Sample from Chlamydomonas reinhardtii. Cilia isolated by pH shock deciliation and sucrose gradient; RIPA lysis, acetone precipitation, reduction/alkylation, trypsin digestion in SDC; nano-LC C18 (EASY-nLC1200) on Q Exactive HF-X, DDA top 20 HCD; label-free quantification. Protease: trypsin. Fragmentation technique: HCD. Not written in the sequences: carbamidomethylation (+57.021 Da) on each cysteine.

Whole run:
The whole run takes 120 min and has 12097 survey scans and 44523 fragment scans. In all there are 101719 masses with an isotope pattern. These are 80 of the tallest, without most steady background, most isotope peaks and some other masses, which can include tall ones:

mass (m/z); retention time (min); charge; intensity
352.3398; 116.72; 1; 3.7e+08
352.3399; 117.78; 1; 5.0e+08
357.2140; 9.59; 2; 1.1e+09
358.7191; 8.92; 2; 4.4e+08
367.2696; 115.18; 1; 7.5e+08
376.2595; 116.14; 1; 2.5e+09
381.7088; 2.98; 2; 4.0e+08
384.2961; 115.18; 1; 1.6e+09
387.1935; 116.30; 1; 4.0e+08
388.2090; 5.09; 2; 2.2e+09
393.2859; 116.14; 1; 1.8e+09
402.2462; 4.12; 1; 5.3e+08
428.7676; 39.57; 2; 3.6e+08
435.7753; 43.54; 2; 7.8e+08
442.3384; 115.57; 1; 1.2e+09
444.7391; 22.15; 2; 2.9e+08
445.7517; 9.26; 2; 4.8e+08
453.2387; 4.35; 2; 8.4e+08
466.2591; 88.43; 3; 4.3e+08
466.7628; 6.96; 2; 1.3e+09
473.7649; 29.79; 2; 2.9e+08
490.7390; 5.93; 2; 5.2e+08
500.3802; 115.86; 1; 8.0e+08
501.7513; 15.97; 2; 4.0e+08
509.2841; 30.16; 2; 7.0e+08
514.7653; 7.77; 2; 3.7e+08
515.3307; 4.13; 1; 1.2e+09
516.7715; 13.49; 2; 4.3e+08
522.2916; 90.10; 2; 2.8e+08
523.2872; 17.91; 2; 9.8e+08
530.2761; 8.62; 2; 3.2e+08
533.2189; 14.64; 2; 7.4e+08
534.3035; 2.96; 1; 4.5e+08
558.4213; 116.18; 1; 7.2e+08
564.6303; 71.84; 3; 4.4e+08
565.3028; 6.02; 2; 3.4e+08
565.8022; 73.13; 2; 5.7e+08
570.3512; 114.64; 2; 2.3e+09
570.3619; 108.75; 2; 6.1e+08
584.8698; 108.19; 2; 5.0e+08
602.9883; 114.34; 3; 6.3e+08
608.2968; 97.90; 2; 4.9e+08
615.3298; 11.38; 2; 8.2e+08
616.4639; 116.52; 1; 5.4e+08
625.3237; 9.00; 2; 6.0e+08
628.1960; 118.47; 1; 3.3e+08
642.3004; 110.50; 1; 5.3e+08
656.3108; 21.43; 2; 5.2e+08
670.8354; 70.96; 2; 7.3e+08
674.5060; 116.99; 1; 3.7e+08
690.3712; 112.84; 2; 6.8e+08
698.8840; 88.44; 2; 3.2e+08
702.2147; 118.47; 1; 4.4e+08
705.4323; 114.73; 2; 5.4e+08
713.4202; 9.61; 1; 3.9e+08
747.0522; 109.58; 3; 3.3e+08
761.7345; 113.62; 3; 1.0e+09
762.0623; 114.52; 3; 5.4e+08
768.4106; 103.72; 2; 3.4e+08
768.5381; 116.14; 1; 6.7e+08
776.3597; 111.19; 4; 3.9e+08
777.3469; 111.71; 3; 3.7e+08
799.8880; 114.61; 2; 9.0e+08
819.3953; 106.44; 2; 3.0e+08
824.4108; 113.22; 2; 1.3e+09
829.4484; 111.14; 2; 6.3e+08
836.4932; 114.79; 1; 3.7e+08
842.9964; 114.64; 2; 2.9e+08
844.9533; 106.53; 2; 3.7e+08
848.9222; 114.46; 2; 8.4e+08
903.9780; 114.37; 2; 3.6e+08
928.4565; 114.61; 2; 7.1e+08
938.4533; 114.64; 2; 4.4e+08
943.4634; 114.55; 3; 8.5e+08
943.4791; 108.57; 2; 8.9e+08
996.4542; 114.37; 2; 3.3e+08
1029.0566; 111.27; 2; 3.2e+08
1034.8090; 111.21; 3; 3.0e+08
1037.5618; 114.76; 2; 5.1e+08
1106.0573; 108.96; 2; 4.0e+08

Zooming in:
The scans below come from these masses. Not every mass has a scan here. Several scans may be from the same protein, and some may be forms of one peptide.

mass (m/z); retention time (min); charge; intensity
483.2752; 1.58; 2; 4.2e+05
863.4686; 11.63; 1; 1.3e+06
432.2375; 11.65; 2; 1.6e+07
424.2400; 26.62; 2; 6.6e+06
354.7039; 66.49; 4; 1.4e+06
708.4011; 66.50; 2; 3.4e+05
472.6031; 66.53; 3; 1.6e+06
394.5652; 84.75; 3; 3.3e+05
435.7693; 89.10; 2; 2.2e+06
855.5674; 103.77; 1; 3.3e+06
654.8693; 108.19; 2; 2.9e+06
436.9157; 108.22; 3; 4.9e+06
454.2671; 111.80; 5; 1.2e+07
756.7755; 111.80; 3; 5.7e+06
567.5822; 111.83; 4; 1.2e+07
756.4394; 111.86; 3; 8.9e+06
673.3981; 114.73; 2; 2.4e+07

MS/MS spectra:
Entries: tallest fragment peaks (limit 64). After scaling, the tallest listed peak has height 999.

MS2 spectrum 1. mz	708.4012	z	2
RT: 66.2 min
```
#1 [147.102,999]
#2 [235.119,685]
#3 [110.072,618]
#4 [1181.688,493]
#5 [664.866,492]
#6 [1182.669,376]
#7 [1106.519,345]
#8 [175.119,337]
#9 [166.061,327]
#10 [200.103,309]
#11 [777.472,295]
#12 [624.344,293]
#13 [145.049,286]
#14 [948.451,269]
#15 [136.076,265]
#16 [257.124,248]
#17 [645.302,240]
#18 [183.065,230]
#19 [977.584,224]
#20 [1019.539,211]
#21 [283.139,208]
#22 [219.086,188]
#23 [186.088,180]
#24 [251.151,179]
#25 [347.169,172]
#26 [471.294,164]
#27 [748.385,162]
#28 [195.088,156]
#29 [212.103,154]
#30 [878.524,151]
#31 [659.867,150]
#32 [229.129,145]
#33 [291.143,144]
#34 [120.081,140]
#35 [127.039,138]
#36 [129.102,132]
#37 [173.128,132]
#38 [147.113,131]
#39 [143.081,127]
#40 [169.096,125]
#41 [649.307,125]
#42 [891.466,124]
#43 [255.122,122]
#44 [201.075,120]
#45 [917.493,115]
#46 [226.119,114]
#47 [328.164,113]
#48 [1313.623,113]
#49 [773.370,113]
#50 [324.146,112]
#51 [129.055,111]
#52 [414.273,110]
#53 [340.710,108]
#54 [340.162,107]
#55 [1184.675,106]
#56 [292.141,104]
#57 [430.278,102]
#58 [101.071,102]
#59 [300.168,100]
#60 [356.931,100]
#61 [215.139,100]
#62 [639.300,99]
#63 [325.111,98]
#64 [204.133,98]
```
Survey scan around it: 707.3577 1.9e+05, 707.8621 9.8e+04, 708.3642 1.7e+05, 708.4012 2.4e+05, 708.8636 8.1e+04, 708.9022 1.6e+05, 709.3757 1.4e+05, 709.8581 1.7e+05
Ions assigned: 110.072 Imm-H, 120.081 Imm-F, 175.119 y1, 229.129 y2-NH3, 235.119 b2, 292.141 b3, 300.168 y3-NH3, 340.710 y6²⁺, 430.278 y4, 659.867 y12²⁺, 777.472 y7, 878.524 y8, 977.584 y9, 1181.688 y11
Proposed peptide: PHGFVTPLHLAAR (very strong)

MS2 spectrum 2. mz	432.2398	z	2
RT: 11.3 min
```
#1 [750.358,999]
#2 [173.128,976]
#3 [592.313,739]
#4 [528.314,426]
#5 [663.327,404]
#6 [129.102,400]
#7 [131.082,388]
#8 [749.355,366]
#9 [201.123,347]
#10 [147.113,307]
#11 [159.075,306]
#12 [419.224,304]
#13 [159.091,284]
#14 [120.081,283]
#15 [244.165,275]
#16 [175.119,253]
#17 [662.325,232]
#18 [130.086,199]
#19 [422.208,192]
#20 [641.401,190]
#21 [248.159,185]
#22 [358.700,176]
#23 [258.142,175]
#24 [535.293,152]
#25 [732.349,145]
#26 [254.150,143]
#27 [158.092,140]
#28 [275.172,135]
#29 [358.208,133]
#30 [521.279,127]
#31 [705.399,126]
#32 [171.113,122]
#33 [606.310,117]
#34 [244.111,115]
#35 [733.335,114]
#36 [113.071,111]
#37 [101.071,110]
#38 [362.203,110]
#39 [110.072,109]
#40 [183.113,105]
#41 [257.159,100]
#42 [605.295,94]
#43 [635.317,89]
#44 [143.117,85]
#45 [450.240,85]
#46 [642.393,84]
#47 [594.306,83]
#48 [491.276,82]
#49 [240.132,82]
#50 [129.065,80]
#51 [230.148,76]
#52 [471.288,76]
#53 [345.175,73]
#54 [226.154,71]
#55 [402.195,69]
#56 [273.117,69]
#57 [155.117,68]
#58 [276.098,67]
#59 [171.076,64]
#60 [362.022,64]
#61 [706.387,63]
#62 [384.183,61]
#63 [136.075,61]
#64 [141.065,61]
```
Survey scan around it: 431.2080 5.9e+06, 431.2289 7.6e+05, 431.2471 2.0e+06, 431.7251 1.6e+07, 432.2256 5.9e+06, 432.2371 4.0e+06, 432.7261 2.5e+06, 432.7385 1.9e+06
Ions assigned: 101.071 Imm-Q, 129.102 y1-H2O, 130.086 y1-NH3, 131.082 a2, 141.065 b2-H2O, 147.113 y1, 159.075 b2, 244.165 a3, 254.150 b3-H2O, 257.159 y2-H2O, 258.142 y2-NH3, 275.172 y2, 358.208 y3-CH4SO, 422.208 y3, 528.314 y5-CH4SO, 535.293 y4, 592.313 y5, 641.401 y6-CH4SO, 705.399 y6
Proposed peptide: ASLGLM(ox)QK (strong)

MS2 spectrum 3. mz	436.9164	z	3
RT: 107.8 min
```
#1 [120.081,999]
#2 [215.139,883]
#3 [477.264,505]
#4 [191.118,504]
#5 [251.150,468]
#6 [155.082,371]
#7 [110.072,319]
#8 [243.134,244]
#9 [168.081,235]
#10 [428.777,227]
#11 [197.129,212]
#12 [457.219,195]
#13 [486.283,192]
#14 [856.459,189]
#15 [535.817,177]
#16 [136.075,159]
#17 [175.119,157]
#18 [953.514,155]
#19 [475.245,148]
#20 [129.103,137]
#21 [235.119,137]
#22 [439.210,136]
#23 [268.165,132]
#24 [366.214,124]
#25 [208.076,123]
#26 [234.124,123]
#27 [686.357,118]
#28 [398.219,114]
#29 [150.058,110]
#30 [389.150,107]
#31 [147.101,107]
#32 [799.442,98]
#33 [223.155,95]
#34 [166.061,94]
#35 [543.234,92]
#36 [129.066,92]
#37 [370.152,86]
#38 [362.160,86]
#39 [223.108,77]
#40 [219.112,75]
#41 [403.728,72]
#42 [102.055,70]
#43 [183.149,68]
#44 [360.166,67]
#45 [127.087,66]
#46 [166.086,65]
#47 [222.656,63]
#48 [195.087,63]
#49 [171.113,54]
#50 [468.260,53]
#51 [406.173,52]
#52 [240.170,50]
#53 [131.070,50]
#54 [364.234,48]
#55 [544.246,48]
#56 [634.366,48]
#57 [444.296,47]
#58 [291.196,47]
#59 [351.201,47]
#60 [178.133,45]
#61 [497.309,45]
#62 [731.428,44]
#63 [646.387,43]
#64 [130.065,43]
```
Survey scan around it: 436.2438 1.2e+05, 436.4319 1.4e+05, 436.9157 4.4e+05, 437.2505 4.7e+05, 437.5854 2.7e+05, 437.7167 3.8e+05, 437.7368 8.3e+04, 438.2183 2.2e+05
Ions assigned: 102.055 Imm-E, 110.072 Imm-H, 120.081 Imm-F, 127.087 PG-CO internal, 155.082 PG internal, 166.086 y1, 171.113 GL internal, 195.087 HG internal, 215.139 a2, 223.108 y2, 235.119 PH internal, 243.134 b2, 268.165 IPG internal, 360.166 y3, 439.210 y4-H2O, 457.219 y4, 468.260 y9-H2O²⁺, 477.264 y9²⁺, 497.309 PGLTK internal, 686.357 y6, 799.442 y7, 856.459 y8, 953.514 y9
Proposed peptide: IEIPGLTKPHGF (very strong)

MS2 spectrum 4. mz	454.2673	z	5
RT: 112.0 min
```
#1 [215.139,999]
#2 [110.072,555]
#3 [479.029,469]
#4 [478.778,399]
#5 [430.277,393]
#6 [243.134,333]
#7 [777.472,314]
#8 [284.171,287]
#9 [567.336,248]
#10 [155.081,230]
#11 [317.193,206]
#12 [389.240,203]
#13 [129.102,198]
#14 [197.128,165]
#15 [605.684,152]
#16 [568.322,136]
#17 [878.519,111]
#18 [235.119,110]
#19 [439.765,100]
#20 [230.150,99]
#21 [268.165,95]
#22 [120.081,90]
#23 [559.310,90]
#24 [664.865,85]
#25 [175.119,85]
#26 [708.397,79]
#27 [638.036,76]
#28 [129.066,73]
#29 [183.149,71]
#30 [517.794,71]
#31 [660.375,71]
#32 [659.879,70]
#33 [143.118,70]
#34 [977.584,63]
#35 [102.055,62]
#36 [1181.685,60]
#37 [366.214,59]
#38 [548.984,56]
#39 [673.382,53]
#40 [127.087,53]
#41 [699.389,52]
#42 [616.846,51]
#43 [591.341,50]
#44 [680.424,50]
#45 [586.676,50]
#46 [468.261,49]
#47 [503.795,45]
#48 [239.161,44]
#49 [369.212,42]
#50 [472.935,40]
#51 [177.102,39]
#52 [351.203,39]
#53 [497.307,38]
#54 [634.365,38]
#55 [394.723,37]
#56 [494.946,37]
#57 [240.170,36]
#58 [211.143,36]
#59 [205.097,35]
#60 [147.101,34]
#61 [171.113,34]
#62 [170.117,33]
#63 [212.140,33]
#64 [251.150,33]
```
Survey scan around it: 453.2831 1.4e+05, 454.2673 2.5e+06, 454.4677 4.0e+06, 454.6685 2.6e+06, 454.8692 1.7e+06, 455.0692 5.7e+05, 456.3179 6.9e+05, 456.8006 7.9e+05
Against scan 1, the neutral mass is about 851.51 Da heavier. Shared peaks include scan 1's y1, y4, y7, y8, y9, y11 and y12²⁺.
Ions assigned: 102.055 Imm-E, 110.072 Imm-H, 120.081 Imm-F, 127.087 PG-CO internal, 143.118 GL-CO internal, 155.081 PG internal, 171.113 GL internal, 175.119 y1, 177.102 GF-CO internal, 183.149 IP-CO internal, 205.097 GF internal, 211.143 IP internal, 212.140 TK-H2O internal, 215.139 a2, 230.150 TK internal, 235.119 PH internal, 243.134 b2, 251.150 LH internal, 268.165 IPG internal, 284.171 y5²⁺, 317.193 y3, 369.212 PGLT internal, 389.240 y7²⁺, 430.277 y4, 439.765 y8²⁺, 497.307 PGLTK internal, 548.984 y15³⁺, 567.336 y5, 586.676 y16³⁺, 591.341 y11²⁺, 605.684 y17³⁺, 638.036 y18³⁺, 659.879 y12²⁺, 660.375 y12²⁺ M+1, 680.424 y6, 699.389 y13-H2O²⁺, 708.397 y13²⁺, 777.472 y7, 878.519 y8, 977.584 y9, 1181.685 y11
Proposed peptide: IEIPGLTKPHGFVTPLHLAAR (very strong)

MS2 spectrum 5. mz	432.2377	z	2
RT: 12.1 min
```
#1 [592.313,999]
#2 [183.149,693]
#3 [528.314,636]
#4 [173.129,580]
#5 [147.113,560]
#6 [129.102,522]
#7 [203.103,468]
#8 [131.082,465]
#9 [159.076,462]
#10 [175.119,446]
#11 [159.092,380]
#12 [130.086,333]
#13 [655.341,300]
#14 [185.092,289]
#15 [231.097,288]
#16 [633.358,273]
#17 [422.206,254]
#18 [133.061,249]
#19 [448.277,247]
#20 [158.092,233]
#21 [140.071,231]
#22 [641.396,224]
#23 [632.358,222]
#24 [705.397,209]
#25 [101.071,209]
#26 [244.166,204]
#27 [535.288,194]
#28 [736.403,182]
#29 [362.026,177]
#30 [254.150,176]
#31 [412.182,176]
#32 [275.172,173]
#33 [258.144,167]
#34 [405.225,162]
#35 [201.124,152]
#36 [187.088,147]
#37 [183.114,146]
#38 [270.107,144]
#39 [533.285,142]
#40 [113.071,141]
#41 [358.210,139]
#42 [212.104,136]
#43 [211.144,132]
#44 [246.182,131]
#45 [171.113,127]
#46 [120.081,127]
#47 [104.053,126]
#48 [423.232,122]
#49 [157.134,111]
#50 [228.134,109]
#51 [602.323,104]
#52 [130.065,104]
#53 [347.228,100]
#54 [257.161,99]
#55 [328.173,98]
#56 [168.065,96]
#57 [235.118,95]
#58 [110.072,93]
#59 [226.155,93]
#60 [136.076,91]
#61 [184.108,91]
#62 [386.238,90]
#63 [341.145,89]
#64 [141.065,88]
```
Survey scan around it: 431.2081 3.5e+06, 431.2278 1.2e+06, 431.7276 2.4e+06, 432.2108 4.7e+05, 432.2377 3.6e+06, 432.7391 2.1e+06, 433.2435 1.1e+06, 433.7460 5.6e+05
Same precursor as scan 2. Shared peaks include that scan's b2, y1, y2, y3, y4, y5 and y6.
Ions assigned: 101.071 Imm-Q, 104.053 Imm-M, 129.102 y1-H2O, 130.086 y1-NH3, 131.082 a2, 141.065 b2-H2O, 147.113 y1, 159.076 b2, 244.166 a3, 254.150 b3-H2O, 257.161 y2-H2O, 258.144 y2-NH3, 275.172 y2, 358.210 y3-CH4SO, 422.206 y3, 423.232 precursor-H2O²⁺, 528.314 y5-CH4SO, 535.288 y4, 592.313 y5, 641.396 y6-CH4SO, 705.397 y6
Proposed peptide: ASLGLM(ox)QK (very strong)

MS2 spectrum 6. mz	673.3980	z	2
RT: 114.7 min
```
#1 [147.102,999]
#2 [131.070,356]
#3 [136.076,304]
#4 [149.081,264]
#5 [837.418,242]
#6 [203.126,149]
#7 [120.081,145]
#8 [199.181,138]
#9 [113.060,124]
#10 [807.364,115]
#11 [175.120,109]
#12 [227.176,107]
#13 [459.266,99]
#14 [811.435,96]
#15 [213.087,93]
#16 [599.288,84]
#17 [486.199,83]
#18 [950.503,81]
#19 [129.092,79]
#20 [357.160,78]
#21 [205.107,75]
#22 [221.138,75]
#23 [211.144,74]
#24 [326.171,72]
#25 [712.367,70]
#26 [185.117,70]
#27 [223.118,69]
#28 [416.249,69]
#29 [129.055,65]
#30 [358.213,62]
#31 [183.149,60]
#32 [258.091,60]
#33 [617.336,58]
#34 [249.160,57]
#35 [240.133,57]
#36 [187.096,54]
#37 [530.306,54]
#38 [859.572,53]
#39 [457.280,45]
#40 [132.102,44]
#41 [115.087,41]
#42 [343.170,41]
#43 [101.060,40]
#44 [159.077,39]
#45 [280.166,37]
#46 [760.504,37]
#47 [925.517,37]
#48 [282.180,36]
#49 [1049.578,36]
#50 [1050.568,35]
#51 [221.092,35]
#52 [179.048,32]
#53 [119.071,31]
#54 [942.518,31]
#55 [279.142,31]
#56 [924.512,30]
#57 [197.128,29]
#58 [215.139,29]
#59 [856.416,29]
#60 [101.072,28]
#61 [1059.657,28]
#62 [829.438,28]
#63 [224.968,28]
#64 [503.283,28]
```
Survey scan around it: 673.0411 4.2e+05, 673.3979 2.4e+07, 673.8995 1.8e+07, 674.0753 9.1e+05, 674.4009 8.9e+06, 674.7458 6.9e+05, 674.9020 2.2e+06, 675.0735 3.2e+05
Ions assigned: 101.072 Imm-Q, 120.081 Imm-F, 159.077 b2, 175.120 y1, 760.504 y6, 859.572 y7, 1059.657 y9
Proposed peptide: TGQAEVVFLLLR (weak)

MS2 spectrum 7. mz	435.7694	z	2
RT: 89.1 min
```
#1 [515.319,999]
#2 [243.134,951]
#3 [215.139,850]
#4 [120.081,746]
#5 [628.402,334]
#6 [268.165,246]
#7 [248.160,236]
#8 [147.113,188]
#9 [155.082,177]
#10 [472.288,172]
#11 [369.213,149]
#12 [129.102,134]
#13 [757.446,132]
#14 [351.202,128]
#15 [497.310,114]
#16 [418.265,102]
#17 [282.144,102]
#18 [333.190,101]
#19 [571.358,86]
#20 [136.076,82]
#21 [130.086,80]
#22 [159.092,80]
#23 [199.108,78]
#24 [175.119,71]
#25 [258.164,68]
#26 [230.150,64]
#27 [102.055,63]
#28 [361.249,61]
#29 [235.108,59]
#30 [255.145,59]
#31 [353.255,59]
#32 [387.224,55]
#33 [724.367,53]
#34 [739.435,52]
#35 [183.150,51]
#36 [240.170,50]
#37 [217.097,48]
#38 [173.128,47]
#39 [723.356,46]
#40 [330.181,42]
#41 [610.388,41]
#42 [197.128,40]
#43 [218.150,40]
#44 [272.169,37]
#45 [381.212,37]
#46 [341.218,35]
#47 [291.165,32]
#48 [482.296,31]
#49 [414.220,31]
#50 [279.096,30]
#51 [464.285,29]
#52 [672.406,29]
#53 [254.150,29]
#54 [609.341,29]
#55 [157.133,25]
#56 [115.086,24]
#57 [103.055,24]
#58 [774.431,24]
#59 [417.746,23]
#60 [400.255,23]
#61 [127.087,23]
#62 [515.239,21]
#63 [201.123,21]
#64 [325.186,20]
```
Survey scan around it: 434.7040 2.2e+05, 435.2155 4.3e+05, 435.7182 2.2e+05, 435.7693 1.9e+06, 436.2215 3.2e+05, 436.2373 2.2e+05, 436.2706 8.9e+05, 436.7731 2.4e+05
Relative to scan 3, this peptide measures about 438.20 Da lighter. The peaks in common include that scan's b2. Moved by the same mass, divided by the ion's charge: that scan's y6 to 248.160 (y2 here), y7 to 361.249 (y3 here), y8 to 418.265 (y4 here), y9 to 515.319 (y5 here), y9²⁺ to 258.164 (y5²⁺ here).
Ions assigned: 102.055 Imm-E, 127.087 PG-CO internal, 129.102 y1-H2O, 130.086 y1-NH3, 147.113 y1, 155.082 PG internal, 201.123 y4-NH3²⁺, 215.139 a2, 230.150 y2-H2O, 243.134 b2, 248.160 y2, 258.164 y5²⁺, 268.165 IPG internal, 361.249 y3, 369.213 PGLT internal, 400.255 y4-H2O, 418.265 y4, 497.310 y5-H2O, 515.319 y5, 610.388 y6-H2O, 628.402 y6, 739.435 y7-H2O, 757.446 y7
Proposed peptide: IEIPGLTK (very strong)

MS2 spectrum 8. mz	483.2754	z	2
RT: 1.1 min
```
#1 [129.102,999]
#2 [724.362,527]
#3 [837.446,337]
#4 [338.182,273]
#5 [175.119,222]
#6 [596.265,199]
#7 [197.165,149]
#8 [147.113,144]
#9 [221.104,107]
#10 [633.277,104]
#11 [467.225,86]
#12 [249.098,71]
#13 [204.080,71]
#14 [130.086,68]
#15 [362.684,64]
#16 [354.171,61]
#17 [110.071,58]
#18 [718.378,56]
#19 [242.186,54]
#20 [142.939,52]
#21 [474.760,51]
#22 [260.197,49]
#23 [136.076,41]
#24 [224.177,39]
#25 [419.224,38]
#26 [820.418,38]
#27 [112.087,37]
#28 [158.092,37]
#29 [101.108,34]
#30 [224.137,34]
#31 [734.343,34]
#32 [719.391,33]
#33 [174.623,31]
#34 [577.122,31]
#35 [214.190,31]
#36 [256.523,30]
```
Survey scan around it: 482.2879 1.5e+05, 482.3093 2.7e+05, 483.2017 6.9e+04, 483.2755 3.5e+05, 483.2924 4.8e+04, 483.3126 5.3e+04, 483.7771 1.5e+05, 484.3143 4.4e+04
Ions assigned: 101.108 a1, 112.087 Imm-R-NH3, 136.076 Imm-Y, 158.092 y1-NH3, 175.119 y1, 214.190 a2, 224.177 b2-H2O, 242.186 b2, 338.182 y2, 354.171 y5-NH3²⁺, 362.684 y5²⁺, 419.224 y6²⁺, 467.225 y3, 474.760 precursor-NH3²⁺, 596.265 y4, 724.362 y5, 820.418 y6-NH3, 837.446 y6
Proposed peptide: KLKEEYR (very strong)

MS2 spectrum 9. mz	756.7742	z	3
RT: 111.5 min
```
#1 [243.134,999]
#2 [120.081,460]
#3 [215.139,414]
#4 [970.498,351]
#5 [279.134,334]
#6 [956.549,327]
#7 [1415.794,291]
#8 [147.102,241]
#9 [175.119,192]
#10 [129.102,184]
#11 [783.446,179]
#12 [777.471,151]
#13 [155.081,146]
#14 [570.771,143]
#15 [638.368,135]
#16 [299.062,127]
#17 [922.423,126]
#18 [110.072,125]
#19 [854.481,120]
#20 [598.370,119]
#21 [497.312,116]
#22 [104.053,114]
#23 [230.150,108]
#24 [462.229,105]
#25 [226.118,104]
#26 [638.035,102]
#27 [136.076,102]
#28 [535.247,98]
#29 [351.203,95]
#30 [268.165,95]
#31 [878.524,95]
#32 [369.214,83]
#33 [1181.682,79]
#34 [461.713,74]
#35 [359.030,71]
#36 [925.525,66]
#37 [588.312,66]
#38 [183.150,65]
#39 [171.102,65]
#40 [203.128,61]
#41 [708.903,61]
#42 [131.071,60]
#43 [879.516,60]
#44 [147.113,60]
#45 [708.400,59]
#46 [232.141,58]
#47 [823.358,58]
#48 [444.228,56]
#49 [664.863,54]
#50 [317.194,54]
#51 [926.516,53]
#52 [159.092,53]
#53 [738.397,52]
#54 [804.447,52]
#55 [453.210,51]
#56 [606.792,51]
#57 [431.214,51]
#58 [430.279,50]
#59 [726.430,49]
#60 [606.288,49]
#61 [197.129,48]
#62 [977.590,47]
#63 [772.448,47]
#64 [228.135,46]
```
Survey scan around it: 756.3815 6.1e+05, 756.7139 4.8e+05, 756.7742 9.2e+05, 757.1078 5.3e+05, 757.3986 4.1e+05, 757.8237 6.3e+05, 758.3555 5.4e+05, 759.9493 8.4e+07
Ions assigned: 110.072 Imm-H, 120.081 Imm-F, 155.081 PG internal, 175.119 y1, 215.139 a2, 230.150 TK internal, 243.134 b2, 268.165 IPG internal, 317.194 y3, 369.214 PGLT internal, 430.279 y4, 497.312 PGLTK internal, 638.035 y18³⁺, 638.368 y18³⁺ M+1, 708.400 y13²⁺, 708.903 y13²⁺ M+1, 772.448 y14²⁺, 777.471 y7, 878.524 y8, 879.516 y16²⁺, 956.549 y18²⁺, 977.590 y9, 1181.682 y11, 1415.794 y13
Proposed peptide: IEIPGLTKPHGFVTPLHLAAR isolated at M+1 (very strong)

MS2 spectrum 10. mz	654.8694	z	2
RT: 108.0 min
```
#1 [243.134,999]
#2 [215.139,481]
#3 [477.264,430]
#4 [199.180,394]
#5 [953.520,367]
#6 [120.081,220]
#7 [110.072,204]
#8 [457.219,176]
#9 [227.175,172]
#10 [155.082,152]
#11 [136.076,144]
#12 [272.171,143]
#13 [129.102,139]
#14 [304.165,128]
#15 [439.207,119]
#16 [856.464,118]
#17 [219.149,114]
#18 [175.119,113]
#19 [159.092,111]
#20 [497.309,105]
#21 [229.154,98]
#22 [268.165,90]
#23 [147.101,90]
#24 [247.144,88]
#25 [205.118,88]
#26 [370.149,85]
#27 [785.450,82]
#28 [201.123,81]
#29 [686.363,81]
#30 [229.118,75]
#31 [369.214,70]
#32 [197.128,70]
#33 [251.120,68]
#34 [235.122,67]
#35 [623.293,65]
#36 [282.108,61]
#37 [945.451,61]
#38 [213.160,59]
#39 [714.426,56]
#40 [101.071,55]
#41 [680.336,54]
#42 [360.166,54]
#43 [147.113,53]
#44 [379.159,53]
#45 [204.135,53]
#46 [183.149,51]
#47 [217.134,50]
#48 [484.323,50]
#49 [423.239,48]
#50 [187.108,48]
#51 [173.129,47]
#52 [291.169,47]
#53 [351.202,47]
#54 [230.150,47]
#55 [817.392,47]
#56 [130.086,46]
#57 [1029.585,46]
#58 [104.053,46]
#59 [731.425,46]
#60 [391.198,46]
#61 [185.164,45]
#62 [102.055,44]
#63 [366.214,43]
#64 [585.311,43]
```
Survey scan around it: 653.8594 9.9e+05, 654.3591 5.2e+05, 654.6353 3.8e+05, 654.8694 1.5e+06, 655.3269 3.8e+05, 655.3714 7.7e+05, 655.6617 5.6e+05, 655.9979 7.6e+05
The same neutral mass as scan 3, at another charge and at about the same time. Recurring here: that scan's b2, y3, y4, y6, y8, y9 and y9²⁺.
Ions assigned: 102.055 Imm-E, 110.072 Imm-H, 120.081 Imm-F, 155.082 PG internal, 215.139 a2, 230.150 TK internal, 243.134 b2, 268.165 IPG internal, 360.166 y3, 369.214 PGLT internal, 439.207 y4-H2O, 457.219 y4, 477.264 y9²⁺, 497.309 PGLTK internal, 585.311 y5, 686.363 y6, 856.464 y8, 953.520 y9
Proposed peptide: IEIPGLTKPHGF (very strong)

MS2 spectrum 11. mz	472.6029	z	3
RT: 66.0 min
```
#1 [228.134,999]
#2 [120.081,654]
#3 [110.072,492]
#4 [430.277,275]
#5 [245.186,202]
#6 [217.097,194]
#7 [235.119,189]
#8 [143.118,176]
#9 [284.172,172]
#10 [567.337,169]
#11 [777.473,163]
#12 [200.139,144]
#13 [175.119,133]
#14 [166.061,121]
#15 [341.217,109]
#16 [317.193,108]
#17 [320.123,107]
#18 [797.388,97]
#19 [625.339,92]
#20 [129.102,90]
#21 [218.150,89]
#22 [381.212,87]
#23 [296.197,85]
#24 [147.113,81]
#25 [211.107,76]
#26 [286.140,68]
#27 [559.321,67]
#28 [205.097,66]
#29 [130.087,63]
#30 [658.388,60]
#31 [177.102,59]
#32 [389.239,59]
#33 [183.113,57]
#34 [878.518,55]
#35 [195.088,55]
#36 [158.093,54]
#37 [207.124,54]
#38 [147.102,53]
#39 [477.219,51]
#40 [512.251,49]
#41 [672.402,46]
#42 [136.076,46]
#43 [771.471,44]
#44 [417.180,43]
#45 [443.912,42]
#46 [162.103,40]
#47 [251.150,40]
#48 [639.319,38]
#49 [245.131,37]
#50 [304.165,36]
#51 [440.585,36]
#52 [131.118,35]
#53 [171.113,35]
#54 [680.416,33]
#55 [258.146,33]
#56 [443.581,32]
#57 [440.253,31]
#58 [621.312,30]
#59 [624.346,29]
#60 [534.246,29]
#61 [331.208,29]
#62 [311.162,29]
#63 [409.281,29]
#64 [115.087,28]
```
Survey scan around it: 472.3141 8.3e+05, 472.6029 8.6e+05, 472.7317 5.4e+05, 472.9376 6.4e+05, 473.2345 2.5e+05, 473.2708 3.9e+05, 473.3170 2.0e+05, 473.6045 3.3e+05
Same neutral mass as scan 1, at another charge and at about the same time. Shared peaks include that scan's b2, y1, y4, y7 and y8.
Ions assigned: 110.072 Imm-H, 120.081 Imm-F, 158.093 y1-NH3, 175.119 y1, 207.124 a2, 235.119 b2, 284.172 y5²⁺, 304.165 GFV internal, 311.162 b6-H2O²⁺, 317.193 y3, 389.239 y7²⁺, 430.277 y4, 440.253 y12³⁺, 440.585 y12³⁺ M+1, 567.337 y5, 621.312 b6-H2O, 639.319 b6, 680.416 y6, 777.473 y7, 878.518 y8
Proposed peptide: PHGFVTPLHLAAR (very strong)

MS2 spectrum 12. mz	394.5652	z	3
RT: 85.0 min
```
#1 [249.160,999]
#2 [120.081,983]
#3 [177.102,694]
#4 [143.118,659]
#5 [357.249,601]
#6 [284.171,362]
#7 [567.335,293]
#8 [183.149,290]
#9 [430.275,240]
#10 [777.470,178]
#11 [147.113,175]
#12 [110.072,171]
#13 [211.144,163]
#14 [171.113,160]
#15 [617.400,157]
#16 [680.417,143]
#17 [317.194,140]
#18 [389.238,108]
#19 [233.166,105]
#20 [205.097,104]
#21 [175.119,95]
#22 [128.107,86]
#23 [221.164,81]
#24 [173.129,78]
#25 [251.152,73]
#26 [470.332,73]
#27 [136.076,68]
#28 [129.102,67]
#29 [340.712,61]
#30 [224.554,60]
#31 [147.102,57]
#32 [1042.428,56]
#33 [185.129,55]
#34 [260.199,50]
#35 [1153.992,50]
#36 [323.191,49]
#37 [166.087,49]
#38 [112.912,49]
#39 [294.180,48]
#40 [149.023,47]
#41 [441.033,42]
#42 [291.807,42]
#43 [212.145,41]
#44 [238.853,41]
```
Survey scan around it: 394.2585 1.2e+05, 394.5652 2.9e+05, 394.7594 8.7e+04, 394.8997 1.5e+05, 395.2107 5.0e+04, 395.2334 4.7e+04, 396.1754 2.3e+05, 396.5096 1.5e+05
Compared with scan 11, this peptide measures about 234.11 Da lighter. Recurring here: that scan's y1, y3, y4, y5, y5²⁺, y6, y7 and y7²⁺.
Ions assigned: 110.072 Imm-H, 120.081 Imm-F, 175.119 y1, 177.102 a2, 183.149 PL-CO internal, 185.129 LA internal, 205.097 b2, 211.144 PL internal, 284.171 y5²⁺, 317.194 y3, 340.712 y6²⁺, 389.238 y7²⁺, 430.275 y4, 567.335 y5, 680.417 y6, 777.470 y7
Proposed peptide: GFVTPLHLAAR (very strong)

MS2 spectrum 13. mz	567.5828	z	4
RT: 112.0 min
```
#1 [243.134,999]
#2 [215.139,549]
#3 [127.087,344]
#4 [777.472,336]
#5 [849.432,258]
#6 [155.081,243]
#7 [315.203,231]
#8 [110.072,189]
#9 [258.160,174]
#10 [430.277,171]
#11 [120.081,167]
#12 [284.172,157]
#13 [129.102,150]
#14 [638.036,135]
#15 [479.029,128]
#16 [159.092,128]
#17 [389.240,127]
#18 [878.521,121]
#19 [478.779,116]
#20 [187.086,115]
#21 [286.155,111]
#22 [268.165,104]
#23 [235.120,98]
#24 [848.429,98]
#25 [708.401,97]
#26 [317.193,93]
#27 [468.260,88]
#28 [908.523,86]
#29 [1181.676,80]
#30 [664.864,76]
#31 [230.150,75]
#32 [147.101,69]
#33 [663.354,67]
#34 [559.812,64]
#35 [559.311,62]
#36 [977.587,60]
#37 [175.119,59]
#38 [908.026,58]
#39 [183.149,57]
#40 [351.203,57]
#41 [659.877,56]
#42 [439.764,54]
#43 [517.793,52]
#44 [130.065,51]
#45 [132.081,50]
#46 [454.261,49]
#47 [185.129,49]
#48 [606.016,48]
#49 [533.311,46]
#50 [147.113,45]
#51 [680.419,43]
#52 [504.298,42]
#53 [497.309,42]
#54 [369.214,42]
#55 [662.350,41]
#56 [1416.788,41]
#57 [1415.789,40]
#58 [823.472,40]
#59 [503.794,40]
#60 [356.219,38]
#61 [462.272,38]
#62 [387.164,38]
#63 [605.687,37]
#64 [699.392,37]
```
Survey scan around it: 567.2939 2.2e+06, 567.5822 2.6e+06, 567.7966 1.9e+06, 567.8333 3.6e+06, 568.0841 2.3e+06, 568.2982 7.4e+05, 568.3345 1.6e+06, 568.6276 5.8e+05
The same neutral mass as scan 4, at another charge and at about the same time. Recurring here: that scan's y8, y8²⁺, y9, y11, y12²⁺, y13²⁺, y17³⁺ and y18³⁺.
Ions assigned: 110.072 Imm-H, 120.081 Imm-F, 127.087 PG-CO internal, 155.081 PG internal, 175.119 y1, 185.129 LA internal, 215.139 a2, 230.150 TK internal, 235.120 PH internal, 243.134 b2, 268.165 IPG internal, 284.172 y5²⁺, 317.193 y3, 356.219 b3, 369.214 PGLT internal, 389.240 y7²⁺, 430.277 y4, 439.764 y8²⁺, 478.779 y18⁴⁺, 479.029 y18⁴⁺ M+1, 497.309 PGLTK internal, 605.687 y17³⁺, 606.016 y17³⁺ M+1, 638.036 y18³⁺, 659.877 y12²⁺, 680.419 y6, 699.392 y13-H2O²⁺, 708.401 y13²⁺, 777.472 y7, 878.521 y8, 908.026 y17²⁺, 908.523 y17²⁺ M+1, 977.587 y9, 1181.676 y11, 1415.789 y13, 1416.788 y13 M+1
Proposed peptide: IEIPGLTKPHGFVTPLHLAAR (very strong)

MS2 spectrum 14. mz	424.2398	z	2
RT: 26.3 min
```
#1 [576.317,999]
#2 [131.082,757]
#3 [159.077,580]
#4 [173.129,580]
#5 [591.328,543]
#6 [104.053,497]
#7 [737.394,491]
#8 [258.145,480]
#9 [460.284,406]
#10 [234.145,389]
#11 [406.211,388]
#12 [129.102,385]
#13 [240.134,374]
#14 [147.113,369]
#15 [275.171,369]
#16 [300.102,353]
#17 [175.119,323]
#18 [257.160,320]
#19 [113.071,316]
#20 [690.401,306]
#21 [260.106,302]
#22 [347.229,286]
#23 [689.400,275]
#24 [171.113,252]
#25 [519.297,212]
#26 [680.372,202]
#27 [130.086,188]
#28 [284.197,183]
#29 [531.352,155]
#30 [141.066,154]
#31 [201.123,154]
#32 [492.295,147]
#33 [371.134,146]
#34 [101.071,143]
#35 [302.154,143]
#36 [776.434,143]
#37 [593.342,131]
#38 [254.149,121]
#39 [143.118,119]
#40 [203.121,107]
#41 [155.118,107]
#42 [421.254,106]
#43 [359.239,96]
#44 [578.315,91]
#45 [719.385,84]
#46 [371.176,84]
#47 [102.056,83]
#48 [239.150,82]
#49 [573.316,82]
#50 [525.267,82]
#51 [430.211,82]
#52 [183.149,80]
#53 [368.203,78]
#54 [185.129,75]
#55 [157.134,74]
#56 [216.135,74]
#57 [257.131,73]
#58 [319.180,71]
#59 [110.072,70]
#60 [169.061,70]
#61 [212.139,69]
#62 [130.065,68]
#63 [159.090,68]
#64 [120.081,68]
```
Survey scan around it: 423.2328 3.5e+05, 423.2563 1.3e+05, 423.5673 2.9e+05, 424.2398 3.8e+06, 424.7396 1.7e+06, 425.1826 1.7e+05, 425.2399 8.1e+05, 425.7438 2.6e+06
Compared with scan 5, the neutral mass is about 16.00 Da lighter. Shared peaks include that scan's b2, y1 and y2. Shifted by that mass: that scan's y3 to 406.211, y4 to 519.297, y5 to 576.317, y6 to 689.400.
Ions assigned: 101.071 Imm-Q, 104.053 Imm-M, 129.102 y1-H2O, 130.086 y1-NH3, 131.082 a2, 141.066 b2-H2O, 147.113 y1, 159.077 b2, 254.149 b3-H2O, 257.160 y2-H2O, 258.145 y2-NH3, 275.171 y2, 284.197 LGL internal, 302.154 GLM internal, 406.211 y3, 430.211 GLMQ internal, 519.297 y4, 576.317 y5, 689.400 y6, 776.434 y7
Proposed peptide: ASLGLMQK (very strong)

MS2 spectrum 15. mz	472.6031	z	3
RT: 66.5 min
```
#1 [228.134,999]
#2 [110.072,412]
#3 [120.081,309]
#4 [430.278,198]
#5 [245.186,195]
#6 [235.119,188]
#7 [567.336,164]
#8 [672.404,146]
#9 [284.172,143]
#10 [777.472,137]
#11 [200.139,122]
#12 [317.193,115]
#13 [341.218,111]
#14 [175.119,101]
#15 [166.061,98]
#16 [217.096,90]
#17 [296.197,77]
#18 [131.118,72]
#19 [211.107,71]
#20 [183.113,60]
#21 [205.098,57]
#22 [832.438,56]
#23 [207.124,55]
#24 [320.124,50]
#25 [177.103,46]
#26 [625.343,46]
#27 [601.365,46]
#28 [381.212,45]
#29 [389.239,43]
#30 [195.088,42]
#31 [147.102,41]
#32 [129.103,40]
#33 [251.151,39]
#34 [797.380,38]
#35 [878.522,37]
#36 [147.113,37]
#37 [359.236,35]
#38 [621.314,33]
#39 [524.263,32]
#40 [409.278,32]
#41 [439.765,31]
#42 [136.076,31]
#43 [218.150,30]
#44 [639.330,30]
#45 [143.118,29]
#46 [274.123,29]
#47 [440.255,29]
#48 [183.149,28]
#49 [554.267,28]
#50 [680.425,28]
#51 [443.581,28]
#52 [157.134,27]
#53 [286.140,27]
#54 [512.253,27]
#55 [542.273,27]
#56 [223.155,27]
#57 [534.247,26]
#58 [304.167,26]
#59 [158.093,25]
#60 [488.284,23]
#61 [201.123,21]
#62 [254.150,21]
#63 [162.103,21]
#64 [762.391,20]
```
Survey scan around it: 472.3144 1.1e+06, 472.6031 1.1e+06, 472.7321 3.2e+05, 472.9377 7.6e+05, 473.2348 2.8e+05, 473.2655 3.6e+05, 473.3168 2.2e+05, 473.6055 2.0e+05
Same neutral mass as scan 1, in a different charge state and at about the same time. The peaks in common include scan 1's b2, y1, y4, y7 and y8.
Ions assigned: 110.072 Imm-H, 120.081 Imm-F, 158.093 y1-NH3, 175.119 y1, 207.124 a2, 235.119 b2, 284.172 y5²⁺, 304.167 GFV internal, 317.193 y3, 389.239 y7²⁺, 430.278 y4, 439.765 y8²⁺, 567.336 y5, 621.314 b6-H2O, 639.330 b6, 680.425 y6, 777.472 y7, 878.522 y8
Proposed peptide: PHGFVTPLHLAAR (very strong)

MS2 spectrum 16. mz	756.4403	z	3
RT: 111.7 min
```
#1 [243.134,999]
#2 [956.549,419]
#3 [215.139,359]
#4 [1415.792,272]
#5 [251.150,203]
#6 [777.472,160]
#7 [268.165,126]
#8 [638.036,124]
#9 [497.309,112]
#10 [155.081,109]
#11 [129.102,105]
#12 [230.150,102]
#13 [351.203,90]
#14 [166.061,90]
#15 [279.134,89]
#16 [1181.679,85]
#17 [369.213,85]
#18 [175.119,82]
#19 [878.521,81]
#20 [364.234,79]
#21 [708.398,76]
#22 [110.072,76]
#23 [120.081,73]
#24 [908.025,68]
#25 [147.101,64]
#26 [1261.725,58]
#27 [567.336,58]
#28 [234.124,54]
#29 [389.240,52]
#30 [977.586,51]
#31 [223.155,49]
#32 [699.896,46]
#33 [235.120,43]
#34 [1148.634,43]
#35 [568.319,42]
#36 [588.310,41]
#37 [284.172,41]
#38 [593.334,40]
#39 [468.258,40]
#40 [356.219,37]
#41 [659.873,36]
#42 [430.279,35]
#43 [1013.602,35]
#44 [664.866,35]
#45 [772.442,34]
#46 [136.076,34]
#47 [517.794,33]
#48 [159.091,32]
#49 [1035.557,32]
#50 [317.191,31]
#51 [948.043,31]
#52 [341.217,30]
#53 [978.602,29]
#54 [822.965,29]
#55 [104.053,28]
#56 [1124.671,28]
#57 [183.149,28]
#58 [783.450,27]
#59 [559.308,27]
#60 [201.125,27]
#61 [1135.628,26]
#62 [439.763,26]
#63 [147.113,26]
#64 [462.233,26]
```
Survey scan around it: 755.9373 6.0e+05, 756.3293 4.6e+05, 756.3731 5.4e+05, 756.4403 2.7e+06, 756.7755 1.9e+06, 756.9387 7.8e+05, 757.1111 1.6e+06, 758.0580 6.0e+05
The same neutral mass as scan 4, at another charge and at about the same time. The peaks in common include scan 4's y7²⁺, y8, y8²⁺, y9, y11, y12²⁺, y13²⁺ and y18³⁺.
Ions assigned: 110.072 Imm-H, 120.081 Imm-F, 155.081 PG internal, 175.119 y1, 201.125 VT internal, 215.139 a2, 223.155 LH-CO internal, 230.150 TK internal, 235.120 PH internal, 243.134 b2, 251.150 LH internal, 268.165 IPG internal, 284.172 y5²⁺, 317.191 y3, 356.219 b3, 364.234 LHL internal, 369.213 PGLT internal, 389.240 y7²⁺, 430.279 y4, 439.763 y8²⁺, 497.309 PGLTK internal, 567.336 y5, 638.036 y18³⁺, 659.873 y12²⁺, 708.398 y13²⁺, 772.442 y14²⁺, 777.472 y7, 822.965 y15²⁺, 878.521 y8, 908.025 y17²⁺, 948.043 y18-NH3²⁺, 956.549 y18²⁺, 977.586 y9, 1181.679 y11, 1415.792 y13
Proposed peptide: IEIPGLTKPHGFVTPLHLAAR (very strong)

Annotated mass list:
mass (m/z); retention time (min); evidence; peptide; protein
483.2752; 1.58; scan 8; KLKEEYR; Flagellar associated protein (A0A2K3CXH6)
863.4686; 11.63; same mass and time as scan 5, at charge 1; ASLGLM(ox)QK; Flagellar associated protein (A0A2K3CXH6)
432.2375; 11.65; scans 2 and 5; ASLGLM(ox)QK; Flagellar associated protein (A0A2K3CXH6)
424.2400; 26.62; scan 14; ASLGLMQK; Flagellar associated protein (A0A2K3CXH6)
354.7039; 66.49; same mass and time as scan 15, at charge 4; PHGFVTPLHLAAR; Flagellar associated protein (A0A2K3CXH6)
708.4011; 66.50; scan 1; PHGFVTPLHLAAR; Flagellar associated protein (A0A2K3CXH6)
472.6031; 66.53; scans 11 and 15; PHGFVTPLHLAAR; Flagellar associated protein (A0A2K3CXH6)
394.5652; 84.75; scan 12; GFVTPLHLAAR; Flagellar associated protein (A0A2K3CXH6)
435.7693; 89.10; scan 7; IEIPGLTK; Flagellar associated protein (A0A2K3CXH6)
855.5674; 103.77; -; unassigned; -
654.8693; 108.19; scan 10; IEIPGLTKPHGF; Flagellar associated protein (A0A2K3CXH6)
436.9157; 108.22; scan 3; IEIPGLTKPHGF; Flagellar associated protein (A0A2K3CXH6)
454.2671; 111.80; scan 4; IEIPGLTKPHGFVTPLHLAAR; Flagellar associated protein (A0A2K3CXH6)
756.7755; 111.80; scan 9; IEIPGLTKPHGFVTPLHLAAR isolated at M+1; Flagellar associated protein (A0A2K3CXH6)
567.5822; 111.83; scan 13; IEIPGLTKPHGFVTPLHLAAR; Flagellar associated protein (A0A2K3CXH6)
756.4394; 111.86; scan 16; IEIPGLTKPHGFVTPLHLAAR; Flagellar associated protein (A0A2K3CXH6)
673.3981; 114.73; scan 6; TGQAEVVFLLLR (only a guess); Flagellar associated protein (A0A2K3CXH6), if the peptide is right

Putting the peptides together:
- Scans 1, 2, 3, 4, 5, 7, 8, 9, 10, 11, 12, 13, 14, 15 and 16: 7 peptides of Flagellar associated protein (CHLRE_14g614850v5, A0A2K3CXH6). These scans cover residues 1562-1568, 1574-1581 and 1592-1612 of its 2057 residues. Scan 6 may belong here too.